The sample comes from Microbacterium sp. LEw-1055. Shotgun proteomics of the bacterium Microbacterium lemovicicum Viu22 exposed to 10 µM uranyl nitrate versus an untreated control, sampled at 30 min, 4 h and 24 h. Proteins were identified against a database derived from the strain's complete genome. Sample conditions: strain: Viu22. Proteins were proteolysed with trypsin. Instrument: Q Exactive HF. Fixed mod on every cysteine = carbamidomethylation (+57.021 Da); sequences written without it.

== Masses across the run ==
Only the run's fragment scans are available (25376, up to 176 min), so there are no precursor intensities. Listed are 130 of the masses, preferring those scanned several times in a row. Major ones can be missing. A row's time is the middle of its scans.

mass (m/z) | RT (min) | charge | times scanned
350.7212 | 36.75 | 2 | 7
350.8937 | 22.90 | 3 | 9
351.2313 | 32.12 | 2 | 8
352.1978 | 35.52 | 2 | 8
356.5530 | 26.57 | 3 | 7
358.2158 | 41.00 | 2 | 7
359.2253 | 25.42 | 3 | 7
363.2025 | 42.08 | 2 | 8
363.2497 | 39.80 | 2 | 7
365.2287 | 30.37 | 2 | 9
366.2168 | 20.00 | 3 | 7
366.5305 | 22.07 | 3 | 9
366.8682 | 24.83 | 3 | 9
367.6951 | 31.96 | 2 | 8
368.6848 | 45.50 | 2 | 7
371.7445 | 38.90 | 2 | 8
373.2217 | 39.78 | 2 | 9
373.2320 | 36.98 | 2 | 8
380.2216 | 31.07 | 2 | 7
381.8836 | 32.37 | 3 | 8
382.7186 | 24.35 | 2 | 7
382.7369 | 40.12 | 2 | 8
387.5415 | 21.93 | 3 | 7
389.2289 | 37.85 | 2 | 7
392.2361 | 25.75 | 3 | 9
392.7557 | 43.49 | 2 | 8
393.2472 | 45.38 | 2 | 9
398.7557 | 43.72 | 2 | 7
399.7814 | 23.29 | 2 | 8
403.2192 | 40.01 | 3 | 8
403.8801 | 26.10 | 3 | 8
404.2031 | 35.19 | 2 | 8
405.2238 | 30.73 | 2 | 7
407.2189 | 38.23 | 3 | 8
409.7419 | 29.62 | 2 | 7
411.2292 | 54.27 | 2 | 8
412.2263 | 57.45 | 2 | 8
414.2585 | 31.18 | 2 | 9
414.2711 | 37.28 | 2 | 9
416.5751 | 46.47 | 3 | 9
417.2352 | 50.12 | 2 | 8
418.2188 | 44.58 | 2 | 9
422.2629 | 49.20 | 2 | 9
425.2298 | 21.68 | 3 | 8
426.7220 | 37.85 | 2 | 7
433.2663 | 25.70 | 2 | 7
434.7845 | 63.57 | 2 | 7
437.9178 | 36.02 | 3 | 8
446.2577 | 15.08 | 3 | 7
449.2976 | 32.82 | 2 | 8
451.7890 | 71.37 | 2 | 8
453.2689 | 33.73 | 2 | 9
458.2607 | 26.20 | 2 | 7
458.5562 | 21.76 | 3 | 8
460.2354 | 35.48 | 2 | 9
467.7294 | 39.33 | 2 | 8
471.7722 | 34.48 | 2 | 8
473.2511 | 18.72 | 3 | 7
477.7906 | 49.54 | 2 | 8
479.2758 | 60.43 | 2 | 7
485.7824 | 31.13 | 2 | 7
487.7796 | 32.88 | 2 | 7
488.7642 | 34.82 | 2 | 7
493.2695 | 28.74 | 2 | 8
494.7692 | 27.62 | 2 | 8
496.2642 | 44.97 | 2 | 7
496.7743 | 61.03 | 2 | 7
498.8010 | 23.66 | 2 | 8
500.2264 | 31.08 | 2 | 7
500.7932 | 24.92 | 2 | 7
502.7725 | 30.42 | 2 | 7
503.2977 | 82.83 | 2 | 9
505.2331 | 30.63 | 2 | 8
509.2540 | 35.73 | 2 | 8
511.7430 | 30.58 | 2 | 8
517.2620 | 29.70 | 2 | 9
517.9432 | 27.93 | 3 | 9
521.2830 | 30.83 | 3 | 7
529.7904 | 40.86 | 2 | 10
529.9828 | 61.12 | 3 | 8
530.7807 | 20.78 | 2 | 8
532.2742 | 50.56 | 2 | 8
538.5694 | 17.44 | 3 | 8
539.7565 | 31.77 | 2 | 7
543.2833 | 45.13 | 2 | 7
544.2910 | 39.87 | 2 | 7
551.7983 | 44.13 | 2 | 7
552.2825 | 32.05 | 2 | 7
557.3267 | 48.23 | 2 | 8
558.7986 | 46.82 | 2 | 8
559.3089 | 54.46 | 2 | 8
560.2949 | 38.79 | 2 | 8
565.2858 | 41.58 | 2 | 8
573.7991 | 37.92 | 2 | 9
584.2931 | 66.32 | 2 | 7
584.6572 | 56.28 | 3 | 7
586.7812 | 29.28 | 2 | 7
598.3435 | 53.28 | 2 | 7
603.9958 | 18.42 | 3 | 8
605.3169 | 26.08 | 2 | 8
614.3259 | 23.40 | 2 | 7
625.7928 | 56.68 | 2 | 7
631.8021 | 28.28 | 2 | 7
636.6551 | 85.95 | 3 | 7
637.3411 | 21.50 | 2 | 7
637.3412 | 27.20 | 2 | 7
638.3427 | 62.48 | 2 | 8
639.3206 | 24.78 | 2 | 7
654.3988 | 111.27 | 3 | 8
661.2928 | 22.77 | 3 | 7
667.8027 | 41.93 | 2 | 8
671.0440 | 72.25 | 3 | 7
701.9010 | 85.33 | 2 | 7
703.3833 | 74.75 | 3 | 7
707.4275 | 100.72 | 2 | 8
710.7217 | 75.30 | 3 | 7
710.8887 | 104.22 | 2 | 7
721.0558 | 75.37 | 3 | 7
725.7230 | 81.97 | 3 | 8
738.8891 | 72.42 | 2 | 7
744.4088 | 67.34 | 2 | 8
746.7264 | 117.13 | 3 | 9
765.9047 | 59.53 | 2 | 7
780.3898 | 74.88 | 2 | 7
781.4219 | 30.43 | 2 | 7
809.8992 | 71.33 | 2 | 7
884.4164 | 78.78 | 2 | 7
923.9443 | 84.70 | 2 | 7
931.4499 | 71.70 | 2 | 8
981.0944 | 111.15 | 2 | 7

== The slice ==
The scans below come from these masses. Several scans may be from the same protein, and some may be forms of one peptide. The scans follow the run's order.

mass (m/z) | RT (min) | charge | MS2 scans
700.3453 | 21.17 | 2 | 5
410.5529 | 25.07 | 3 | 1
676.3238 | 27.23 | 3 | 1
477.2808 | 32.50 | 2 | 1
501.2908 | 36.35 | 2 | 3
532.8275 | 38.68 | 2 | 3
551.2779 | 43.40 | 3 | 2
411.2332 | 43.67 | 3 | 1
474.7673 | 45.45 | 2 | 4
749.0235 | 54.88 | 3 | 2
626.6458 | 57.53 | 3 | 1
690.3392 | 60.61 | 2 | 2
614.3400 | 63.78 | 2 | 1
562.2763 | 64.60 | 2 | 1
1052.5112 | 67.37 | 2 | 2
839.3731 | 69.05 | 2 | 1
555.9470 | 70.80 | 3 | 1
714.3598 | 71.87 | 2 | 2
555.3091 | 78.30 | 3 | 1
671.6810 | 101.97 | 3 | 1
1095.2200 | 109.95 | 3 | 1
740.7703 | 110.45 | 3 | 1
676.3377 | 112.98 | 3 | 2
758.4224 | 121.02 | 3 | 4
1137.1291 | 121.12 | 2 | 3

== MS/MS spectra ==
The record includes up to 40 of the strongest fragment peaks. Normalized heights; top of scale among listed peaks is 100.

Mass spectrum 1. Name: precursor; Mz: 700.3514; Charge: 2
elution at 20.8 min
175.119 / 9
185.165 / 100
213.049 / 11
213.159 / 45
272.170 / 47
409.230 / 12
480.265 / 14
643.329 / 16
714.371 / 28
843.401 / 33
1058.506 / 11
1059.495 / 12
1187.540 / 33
ID: LVESQEAYAHPR, probability 99%
Matched peaks: 185.165 is a2; 272.170 is y2; 213.159 is b2; 843.401 is y7; 1187.540 is y10; 714.371 is y6; 643.329 is y5; 480.265 is y4; 409.230 is y3; 1058.506 is y9; 175.119 is y1

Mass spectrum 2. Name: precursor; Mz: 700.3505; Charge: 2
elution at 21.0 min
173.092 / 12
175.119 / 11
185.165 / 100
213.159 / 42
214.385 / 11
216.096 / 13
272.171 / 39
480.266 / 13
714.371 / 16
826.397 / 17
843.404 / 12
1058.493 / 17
Same precursor as scan 1 and at about the same time. Shared peaks include scan 1's b2, y1, y2, y4, y6, y7 and y9.
ID: LVESQEAYAHPR, probability 99%
Matched peaks: 185.165 is a2; 213.159 is b2; 272.171 is y2; 1058.493 is y9; 714.371 is y6; 480.266 is y4; 216.096 is internal SQ; 843.404 is y7; 175.119 is y1

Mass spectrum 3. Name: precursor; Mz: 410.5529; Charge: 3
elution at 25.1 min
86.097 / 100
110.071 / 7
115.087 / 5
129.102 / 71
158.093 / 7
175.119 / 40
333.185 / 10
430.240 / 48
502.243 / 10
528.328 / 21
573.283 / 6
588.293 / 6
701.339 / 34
ID: RVMDAAGVPTGR, probability 99%
Protein: Phosphoribosylamine--glycine ligase (purD, A0AAJ5VC76, Microbacterium maritypicum)
Matched peaks: 430.240 is y4; 175.119 is y1; 701.339 is b7; 502.243 is b4; 333.185 is y3; 158.093 is y1-NH3; 573.283 is b5

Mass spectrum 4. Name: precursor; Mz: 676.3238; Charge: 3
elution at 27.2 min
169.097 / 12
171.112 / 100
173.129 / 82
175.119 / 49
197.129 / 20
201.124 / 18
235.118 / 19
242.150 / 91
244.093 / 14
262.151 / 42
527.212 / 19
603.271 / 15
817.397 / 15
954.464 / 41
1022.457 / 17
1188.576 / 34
ID: LGAAPAENDPHHLTPDESR, probability 90%
Matched peaks: 171.112 is b2; 242.150 is b3; 175.119 is y1; 262.151 is y2; 954.464 is y8; 1188.576 is y10; 235.118 is internal PH; 527.212 is internal PAEND; 817.397 is y7; 603.271 is y5; 244.093 is internal EN; 169.097 is internal AP

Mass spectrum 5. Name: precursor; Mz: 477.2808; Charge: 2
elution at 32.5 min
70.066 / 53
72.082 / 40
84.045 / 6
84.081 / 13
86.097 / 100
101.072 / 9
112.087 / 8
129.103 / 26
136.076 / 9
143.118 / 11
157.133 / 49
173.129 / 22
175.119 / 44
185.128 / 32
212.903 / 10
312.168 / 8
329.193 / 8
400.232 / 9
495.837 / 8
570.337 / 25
ID: ALAQGLAPGR, probability 99%
Matched peaks: 86.097 is immonium L/I; 70.066 is immonium P; 157.133 is a2; 175.119 is y1; 185.128 is b2; 570.337 is y6; 400.232 is y4; 101.072 is immonium Q; 312.168 is y3-NH3; 329.193 is y3; 112.087 is immonium R-NH3; 84.045 is immonium Q-NH3

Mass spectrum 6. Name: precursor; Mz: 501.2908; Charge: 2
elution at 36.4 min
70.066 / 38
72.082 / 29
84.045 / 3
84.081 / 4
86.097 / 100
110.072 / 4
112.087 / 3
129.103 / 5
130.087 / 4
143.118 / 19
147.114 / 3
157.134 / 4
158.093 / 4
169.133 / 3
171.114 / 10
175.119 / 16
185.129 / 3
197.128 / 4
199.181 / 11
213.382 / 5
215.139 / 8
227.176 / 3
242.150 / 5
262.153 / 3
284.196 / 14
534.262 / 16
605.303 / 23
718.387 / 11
ID: GIILAGGSGTR, probability 65%; or GIILAGGTGSR, probability 20%
Protein: Glucose-1-phosphate thymidylyltransferase (rfbA, A0A2T7WXP7, Microbacterium testaceum), if the peptide is right
Matched peaks, assuming the first: 86.097 is immonium L/I; 605.303 is y7; 143.118 is a2; 534.262 is y6; 175.119 is y1; 284.196 is b3; 199.181 is internal II-CO; 718.387 is y8; 171.114 is b2; 242.150 is internal LAG; 157.134 is internal LA-CO; 158.093 is y1-NH3; 112.087 is immonium R-NH3; 227.176 is internal II; 185.129 is internal LA

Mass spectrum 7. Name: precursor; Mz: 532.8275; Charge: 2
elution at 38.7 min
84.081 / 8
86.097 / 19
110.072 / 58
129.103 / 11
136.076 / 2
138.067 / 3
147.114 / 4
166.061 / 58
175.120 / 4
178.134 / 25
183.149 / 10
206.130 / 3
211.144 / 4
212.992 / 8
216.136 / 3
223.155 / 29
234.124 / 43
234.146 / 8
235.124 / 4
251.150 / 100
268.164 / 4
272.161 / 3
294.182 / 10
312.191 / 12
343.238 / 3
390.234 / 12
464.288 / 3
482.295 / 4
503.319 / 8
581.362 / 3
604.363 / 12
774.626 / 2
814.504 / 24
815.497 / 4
ID: LHPITLGVSK, probability 99%
Protein: Glucose-1-phosphate thymidylyltransferase (rfbA, A0A2T7WXP7, Microbacterium testaceum)
Matched peaks: 251.150 is b2; 110.072 is immonium H; 223.155 is a2; 814.504 is y8; 86.097 is immonium L/I; 604.363 is y6; 390.234 is y4; 312.191 is internal PIT; 129.103 is y1-H2O; 183.149 is internal PI-CO; 294.182 is internal PIT-H2O; 503.319 is y5; 234.146 is y2; 84.081 is immonium K-NH3; 482.295 is internal PITLG; 211.144 is internal PI; 147.114 is y1; 216.136 is y2-H2O; 272.161 is internal TLG; 581.362 is internal PITLGV

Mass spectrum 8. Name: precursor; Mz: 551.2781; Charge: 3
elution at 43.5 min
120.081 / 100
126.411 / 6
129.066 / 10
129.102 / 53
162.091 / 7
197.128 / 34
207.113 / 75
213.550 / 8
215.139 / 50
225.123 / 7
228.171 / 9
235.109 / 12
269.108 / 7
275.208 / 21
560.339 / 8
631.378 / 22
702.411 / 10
ID: ELSFETNEAAADVKK, probability 90%
Matched peaks: 120.081 is immonium F; 207.113 is internal SF-CO; 129.102 is y1-H2O; 215.139 is a2; 631.378 is y6; 275.208 is y2; 235.109 is internal SF; 702.411 is y7; 228.171 is internal VK; 560.339 is y5; 225.123 is b2-H2O

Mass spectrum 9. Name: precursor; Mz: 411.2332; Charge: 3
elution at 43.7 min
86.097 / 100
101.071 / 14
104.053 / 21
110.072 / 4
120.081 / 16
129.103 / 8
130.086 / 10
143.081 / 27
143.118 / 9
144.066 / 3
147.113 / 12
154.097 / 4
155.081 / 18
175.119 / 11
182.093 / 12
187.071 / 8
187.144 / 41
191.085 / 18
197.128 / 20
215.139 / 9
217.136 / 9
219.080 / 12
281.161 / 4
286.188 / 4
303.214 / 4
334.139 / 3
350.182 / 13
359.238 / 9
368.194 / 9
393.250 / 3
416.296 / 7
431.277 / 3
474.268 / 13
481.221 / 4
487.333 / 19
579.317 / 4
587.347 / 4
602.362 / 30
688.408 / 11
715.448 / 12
ID: QAVSMIDAIRK, probability 99%
Matched peaks: 86.097 is immonium L/I; 602.362 is y5; 104.053 is immonium M; 487.333 is y4; 191.085 is internal SM-CO; 101.071 is a1; 147.113 is y1; 219.080 is internal SM; 715.448 is y6; 182.093 is b2-H2O; 130.086 is y1-NH3; 368.194 is b4-H2O; 129.103 is y1-H2O; 187.071 is internal DA; 416.296 is y3; 281.161 is b3-H2O; 286.188 is y2-NH3; 303.214 is y2

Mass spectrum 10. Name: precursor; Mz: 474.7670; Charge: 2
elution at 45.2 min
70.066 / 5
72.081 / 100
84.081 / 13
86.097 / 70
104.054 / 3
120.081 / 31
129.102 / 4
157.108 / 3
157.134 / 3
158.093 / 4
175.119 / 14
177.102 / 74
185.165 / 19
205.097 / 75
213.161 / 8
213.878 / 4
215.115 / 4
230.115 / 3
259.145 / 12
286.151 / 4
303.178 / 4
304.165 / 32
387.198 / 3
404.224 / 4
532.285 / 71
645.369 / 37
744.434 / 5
ID: GFVIGATAGR, probability 99%
Matched peaks: 72.081 is immonium V; 205.097 is b2; 177.102 is a2; 532.285 is y6; 86.097 is immonium L/I; 645.369 is y7; 304.165 is b3; 120.081 is immonium F; 185.165 is internal VI-CO; 175.119 is y1; 213.161 is internal VI; 744.434 is y8; 286.151 is b3-H2O; 215.115 is y2-NH3; 303.178 is y3; 158.093 is y1-NH3; 404.224 is y4; 157.108 is y1-H2O; 230.115 is internal GAT; 387.198 is y4-NH3

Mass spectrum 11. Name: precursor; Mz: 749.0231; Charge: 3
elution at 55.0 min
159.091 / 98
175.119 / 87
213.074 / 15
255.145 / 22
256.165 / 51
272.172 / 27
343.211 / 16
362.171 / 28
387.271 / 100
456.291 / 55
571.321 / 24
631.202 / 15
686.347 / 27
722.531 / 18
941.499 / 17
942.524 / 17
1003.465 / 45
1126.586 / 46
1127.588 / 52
ID: TSTVVRDEDVEDAAADDIAPR, probability 90%
Matched peaks: 175.119 is y1; 456.291 is y4; 1003.465 is b9; 272.172 is y2; 686.347 is y6; 571.321 is y5; 255.145 is y2-NH3; 343.211 is y3

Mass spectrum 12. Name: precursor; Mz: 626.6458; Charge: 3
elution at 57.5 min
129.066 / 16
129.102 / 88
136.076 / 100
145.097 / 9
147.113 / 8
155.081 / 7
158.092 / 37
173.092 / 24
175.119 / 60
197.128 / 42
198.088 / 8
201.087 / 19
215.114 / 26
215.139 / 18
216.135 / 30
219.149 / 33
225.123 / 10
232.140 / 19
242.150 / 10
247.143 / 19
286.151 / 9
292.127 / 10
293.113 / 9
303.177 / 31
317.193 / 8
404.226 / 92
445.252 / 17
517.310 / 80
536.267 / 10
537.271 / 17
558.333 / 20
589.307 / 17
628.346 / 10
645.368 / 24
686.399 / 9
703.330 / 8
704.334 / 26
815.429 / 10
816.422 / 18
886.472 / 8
ID: RGFLDDEGTAEQLQAAR selected as M+1, probability 99%
Matched peaks: 175.119 is y1; 158.092 is y1-NH3; 704.334 is b6; 558.333 is y5; 589.307 is b5; 445.252 is y4; 815.429 is y7; 286.151 is b5-H2O^2+; 686.399 is y6; 886.472 is y8; 317.193 is y3

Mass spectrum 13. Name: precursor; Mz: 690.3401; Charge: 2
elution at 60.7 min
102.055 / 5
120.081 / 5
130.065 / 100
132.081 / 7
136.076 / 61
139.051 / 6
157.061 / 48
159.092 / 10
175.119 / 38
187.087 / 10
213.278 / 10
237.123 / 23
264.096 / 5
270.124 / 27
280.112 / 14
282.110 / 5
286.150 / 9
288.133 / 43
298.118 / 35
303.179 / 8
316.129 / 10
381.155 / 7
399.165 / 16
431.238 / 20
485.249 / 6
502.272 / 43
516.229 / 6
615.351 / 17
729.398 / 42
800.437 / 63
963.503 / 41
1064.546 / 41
ID: EWTYANIAQQR, probability 99%
Matched peaks: 800.437 is y7; 136.076 is immonium Y; 288.133 is a2; 502.272 is y4; 729.398 is y6; 1064.546 is y9; 963.503 is y8; 175.119 is y1; 298.118 is b2-H2O; 431.238 is y3; 615.351 is y5; 399.165 is b3-H2O; 159.092 is immonium W; 316.129 is b2; 286.150 is y2-NH3; 303.179 is y2; 485.249 is y4-NH3; 102.055 is a1

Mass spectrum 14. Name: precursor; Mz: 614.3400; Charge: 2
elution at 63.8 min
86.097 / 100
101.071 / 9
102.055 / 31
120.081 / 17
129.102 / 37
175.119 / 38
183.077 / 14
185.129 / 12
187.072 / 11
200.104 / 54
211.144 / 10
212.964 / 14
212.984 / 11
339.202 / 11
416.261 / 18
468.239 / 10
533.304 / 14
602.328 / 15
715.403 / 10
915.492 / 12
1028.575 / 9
ID: AQLAELADAAVR, probability 99%
Matched peaks: 86.097 is immonium L/I; 200.104 is b2; 175.119 is y1; 102.055 is immonium E; 416.261 is y4; 602.328 is y6; 183.077 is b2-NH3; 185.129 is internal LA; 915.492 is y9; 187.072 is internal AD; 715.403 is y7; 101.071 is immonium Q; 1028.575 is y10

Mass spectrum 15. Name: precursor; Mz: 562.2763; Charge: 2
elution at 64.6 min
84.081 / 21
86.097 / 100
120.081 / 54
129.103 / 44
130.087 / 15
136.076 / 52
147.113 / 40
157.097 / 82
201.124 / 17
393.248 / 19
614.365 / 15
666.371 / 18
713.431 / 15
ID: VGADDMAAFVK, probability 90%
Matched peaks: 157.097 is b2; 120.081 is immonium F; 129.103 is a2; 147.113 is y1; 84.081 is immonium K-NH3; 393.248 is y3; 666.371 is y6; 130.087 is y1-NH3

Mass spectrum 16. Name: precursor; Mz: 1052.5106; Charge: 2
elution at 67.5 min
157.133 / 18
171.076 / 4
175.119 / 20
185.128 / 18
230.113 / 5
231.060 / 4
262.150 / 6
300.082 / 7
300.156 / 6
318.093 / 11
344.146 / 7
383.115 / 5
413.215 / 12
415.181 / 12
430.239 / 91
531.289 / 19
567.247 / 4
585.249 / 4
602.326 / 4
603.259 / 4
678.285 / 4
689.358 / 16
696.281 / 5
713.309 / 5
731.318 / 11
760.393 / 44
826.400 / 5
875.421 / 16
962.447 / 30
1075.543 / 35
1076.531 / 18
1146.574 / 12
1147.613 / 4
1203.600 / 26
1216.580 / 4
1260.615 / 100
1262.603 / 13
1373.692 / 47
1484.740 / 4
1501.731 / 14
ID: ALDDSTQLGGALSDASATPASR, probability 99%
Matched peaks: 1260.615 is y14; 430.239 is y4; 1373.692 is y15; 760.393 is y8; 1075.543 is y11; 962.447 is y10; 1203.600 is y13; 175.119 is y1; 531.289 is y5; 157.133 is a2; 185.128 is b2; 689.358 is y7; 875.421 is y9; 413.215 is y4-NH3; 1146.574 is y12; 415.181 is b4; 731.318 is b7; 318.093 is internal DDS; 300.082 is internal DDS-H2O; 344.146 is internal LDD; 262.150 is y2; 300.156 is b3; 230.113 is internal TQ; 713.309 is b7-H2O; 826.400 is b8-H2O; 231.060 is internal DD; 1484.740 is y16-NH3; 602.326 is y6; 585.249 is b6-H2O; 603.259 is b6

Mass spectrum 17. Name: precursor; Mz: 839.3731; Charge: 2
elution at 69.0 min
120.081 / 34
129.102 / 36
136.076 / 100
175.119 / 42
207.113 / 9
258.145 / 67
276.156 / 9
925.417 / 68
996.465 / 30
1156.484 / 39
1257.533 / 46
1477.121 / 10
ID: SGLYTCAGCGSELFR, probability 90%
Matched peaks: 136.076 is immonium Y; 925.417 is y8; 258.145 is b3; 1257.533 is y11; 175.119 is y1; 1156.484 is y10; 120.081 is immonium F; 996.465 is y9

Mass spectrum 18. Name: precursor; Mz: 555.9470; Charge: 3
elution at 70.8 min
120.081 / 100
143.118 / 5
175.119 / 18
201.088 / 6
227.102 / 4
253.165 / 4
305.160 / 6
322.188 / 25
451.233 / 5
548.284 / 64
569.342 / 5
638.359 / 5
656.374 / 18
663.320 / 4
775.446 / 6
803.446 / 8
ID: LRGLESFAEDPEFR, probability 99%
Matched peaks: 120.081 is immonium F; 548.284 is y4; 322.188 is y2; 175.119 is y1; 656.374 is b6; 803.446 is b7; 201.088 is internal AE; 775.446 is a7; 305.160 is y2-NH3; 451.233 is y3; 569.342 is b5; 638.359 is b6-H2O; 227.102 is internal PE; 253.165 is b2-NH3

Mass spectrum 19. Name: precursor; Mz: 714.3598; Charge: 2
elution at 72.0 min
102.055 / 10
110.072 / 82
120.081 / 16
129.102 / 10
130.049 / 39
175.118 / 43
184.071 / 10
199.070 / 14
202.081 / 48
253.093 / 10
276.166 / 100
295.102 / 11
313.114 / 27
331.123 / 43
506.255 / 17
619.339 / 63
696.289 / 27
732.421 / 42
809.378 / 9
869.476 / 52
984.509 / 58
ID: [+42.0106]-SSNIDHLLTETR, probability 99%
Matched peaks: 276.166 is y2; 110.072 is immonium H; 619.339 is y5; 984.509 is y8; 869.476 is y7; 202.081 is internal SN; 175.118 is y1; 331.123 is b3; 732.421 is y6; 130.049 is b1; 696.289 is b6; 313.114 is b3-H2O; 506.255 is y4; 199.070 is b2-H2O; 253.093 is internal DH; 184.071 is internal SN-H2O; 102.055 is a1; 809.378 is b7

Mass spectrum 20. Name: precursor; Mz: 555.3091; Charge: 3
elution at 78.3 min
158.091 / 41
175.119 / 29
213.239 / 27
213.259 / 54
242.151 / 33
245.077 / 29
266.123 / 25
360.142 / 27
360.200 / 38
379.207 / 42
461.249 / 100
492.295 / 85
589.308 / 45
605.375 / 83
ID: HGALLIIDEIQTGAGR, probability 99%
Protein: Acetylornithine aminotransferase (argD, A0A147F1T5, Microbacterium testaceum)
Matched peaks: 461.249 is y5; 492.295 is b5; 605.375 is b6; 589.308 is y6; 379.207 is b4; 158.091 is y1-NH3; 360.200 is y4; 242.151 is internal IQ; 175.119 is y1; 245.077 is internal DE; 266.123 is b3

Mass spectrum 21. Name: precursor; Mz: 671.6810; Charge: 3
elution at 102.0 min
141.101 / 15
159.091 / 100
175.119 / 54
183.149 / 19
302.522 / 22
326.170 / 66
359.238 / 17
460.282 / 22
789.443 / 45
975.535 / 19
ID: SAPIDPTSTPAWSELTALR, probability 90%
Matched peaks: 159.091 is immonium W; 326.170 is internal PID; 175.119 is y1; 789.443 is y7; 460.282 is y4; 975.535 is y8; 359.238 is y3

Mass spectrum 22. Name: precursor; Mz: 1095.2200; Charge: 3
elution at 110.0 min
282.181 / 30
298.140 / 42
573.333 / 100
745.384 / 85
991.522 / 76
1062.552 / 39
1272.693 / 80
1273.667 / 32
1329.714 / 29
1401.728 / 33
ID: FSGGTTGLCIGHIAPEAVDAGPIAFVGDGDLIR, probability 60%
Matched peaks: 573.333 is y5; 745.384 is y7; 1272.693 is y12; 991.522 is y9; 298.140 is internal APE; 1062.552 is y10; 282.181 is internal IAP; 1329.714 is y13

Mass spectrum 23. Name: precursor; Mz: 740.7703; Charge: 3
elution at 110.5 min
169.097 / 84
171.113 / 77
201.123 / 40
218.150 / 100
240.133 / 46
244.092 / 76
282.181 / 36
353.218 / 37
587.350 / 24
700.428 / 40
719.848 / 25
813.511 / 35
ID: AVSIVEAVPALAGQTILVNGVAK, probability 60%
Matched peaks: 218.150 is y2; 169.097 is internal PA; 171.113 is b2; 240.133 is b3-H2O; 201.123 is y2-NH3; 700.428 is y7; 353.218 is b4-H2O; 282.181 is internal PAL; 813.511 is y8; 587.350 is y6

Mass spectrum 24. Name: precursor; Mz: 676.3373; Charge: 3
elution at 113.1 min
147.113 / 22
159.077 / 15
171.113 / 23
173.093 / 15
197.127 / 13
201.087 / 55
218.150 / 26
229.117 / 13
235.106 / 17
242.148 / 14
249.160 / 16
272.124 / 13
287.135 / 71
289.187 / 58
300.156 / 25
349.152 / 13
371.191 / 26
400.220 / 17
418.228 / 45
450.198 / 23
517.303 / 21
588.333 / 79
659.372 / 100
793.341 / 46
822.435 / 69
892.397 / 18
ID: TGQYVEDVAELYAAVEAAK, probability 99%
Matched peaks: 659.372 is y7; 588.333 is y6; 287.135 is b3; 822.435 is y8; 289.187 is y3; 201.087 is internal AE; 793.341 is b7; 418.228 is y4; 371.191 is internal AAVE; 218.150 is y2; 300.156 is internal VAE; 450.198 is b4; 171.113 is internal VA; 147.113 is y1; 517.303 is y5; 892.397 is b8; 400.220 is y4-H2O; 235.106 is internal YA; 173.093 is internal AE-CO; 159.077 is b2; 242.148 is internal AAV; 229.117 is internal VE; 272.124 is internal EAA; 349.152 is internal GQY

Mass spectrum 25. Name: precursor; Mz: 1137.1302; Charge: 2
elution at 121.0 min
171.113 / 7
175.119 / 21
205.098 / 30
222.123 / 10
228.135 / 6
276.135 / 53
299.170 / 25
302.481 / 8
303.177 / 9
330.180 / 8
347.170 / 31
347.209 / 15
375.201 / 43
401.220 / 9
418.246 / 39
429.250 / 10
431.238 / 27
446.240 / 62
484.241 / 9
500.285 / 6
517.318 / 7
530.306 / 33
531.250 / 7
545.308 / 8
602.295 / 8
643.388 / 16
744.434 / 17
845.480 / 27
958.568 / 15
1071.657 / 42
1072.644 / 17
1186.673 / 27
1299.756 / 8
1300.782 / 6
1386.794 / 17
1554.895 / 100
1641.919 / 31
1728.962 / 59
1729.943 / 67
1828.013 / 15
ID: AVFGAVSSPASLDLLTTIVQQR, probability 99%
Matched peaks: 1554.895 is y14; 446.240 is b5; 1728.962 is y16; 276.135 is internal FGA; 375.201 is b4; 1071.657 is y9; 418.246 is a5; 530.306 is y4; 1641.919 is y15; 205.098 is internal FG; 431.238 is y3; 845.480 is y7; 1186.673 is y10; 175.119 is y1; 1386.794 is y12; 744.434 is y6; 643.388 is y5; 958.568 is y8; 1828.013 is y17; 347.209 is a4; 303.177 is y2; 484.241 is internal PASLD; 545.308 is b6; 1299.756 is y11; 171.113 is b2; 228.135 is internal VQ

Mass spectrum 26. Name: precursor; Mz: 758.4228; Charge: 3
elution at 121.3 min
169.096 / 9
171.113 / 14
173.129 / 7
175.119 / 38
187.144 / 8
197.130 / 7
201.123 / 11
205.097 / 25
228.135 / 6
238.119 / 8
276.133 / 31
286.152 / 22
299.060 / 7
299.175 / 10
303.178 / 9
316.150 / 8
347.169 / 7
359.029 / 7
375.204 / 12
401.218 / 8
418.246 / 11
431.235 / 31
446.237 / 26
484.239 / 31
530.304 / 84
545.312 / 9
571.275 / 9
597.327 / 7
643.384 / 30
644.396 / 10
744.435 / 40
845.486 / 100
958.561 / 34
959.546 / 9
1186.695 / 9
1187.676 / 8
The same neutral mass as scan 25, in a different charge state and at about the same time. Recurring here: scan 25's y2, y3, y4, y5, y6, y7, y8 and y10.
ID: AVFGAVSSPASLDLLTTIVQQR, probability 99%
Matched peaks: 845.486 is y7; 530.304 is y4; 744.435 is y6; 175.119 is y1; 958.561 is y8; 484.239 is internal PASLD; 431.235 is y3; 276.133 is internal FGA; 643.384 is y5; 446.237 is b5; 205.097 is internal FG; 286.152 is y2-NH3; 171.113 is b2; 375.204 is b4; 201.123 is internal SL; 418.246 is a5; 303.178 is y2; 169.096 is internal PA; 545.312 is b6; 1186.695 is y10; 316.150 is internal SLD; 597.327 is internal PASLDL; 173.129 is internal SL-CO; 228.135 is internal VQ

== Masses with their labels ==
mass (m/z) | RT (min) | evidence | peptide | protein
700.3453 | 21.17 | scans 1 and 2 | LVESQEAYAHPR | -
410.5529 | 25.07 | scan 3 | RVMDAAGVPTGR | purD
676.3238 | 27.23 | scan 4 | LGAAPAENDPHHLTPDESR | -
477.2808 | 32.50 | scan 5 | ALAQGLAPGR | -
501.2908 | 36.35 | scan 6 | GIILAGGSGTR (uncertain) | rfbA, if the peptide is right
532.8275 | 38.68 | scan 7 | LHPITLGVSK | rfbA
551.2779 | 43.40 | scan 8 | ELSFETNEAAADVKK | -
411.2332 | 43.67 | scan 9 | QAVSMIDAIRK | -
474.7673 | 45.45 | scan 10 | GFVIGATAGR | -
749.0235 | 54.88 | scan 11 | TSTVVRDEDVEDAAADDIAPR | -
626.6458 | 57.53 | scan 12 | RGFLDDEGTAEQLQAAR selected as M+1 | -
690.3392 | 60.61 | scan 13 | EWTYANIAQQR | -
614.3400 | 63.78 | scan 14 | AQLAELADAAVR | -
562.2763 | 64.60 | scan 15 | VGADDMAAFVK | -
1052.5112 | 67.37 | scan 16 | ALDDSTQLGGALSDASATPASR | -
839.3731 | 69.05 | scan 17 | SGLYTCAGCGSELFR | -
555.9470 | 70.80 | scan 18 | LRGLESFAEDPEFR | -
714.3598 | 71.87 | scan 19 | [+42.0106]-SSNIDHLLTETR | -
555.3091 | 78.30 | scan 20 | HGALLIIDEIQTGAGR | argD
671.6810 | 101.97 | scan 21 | SAPIDPTSTPAWSELTALR | -
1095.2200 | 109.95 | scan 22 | FSGGTTGLCIGHIAPEAVDAGPIAFVGDGDLIR (uncertain) | -
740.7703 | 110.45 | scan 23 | AVSIVEAVPALAGQTILVNGVAK (uncertain) | -
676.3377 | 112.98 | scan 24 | TGQYVEDVAELYAAVEAAK | -
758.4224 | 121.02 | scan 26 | AVFGAVSSPASLDLLTTIVQQR | -
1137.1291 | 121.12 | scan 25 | AVFGAVSSPASLDLLTTIVQQR | -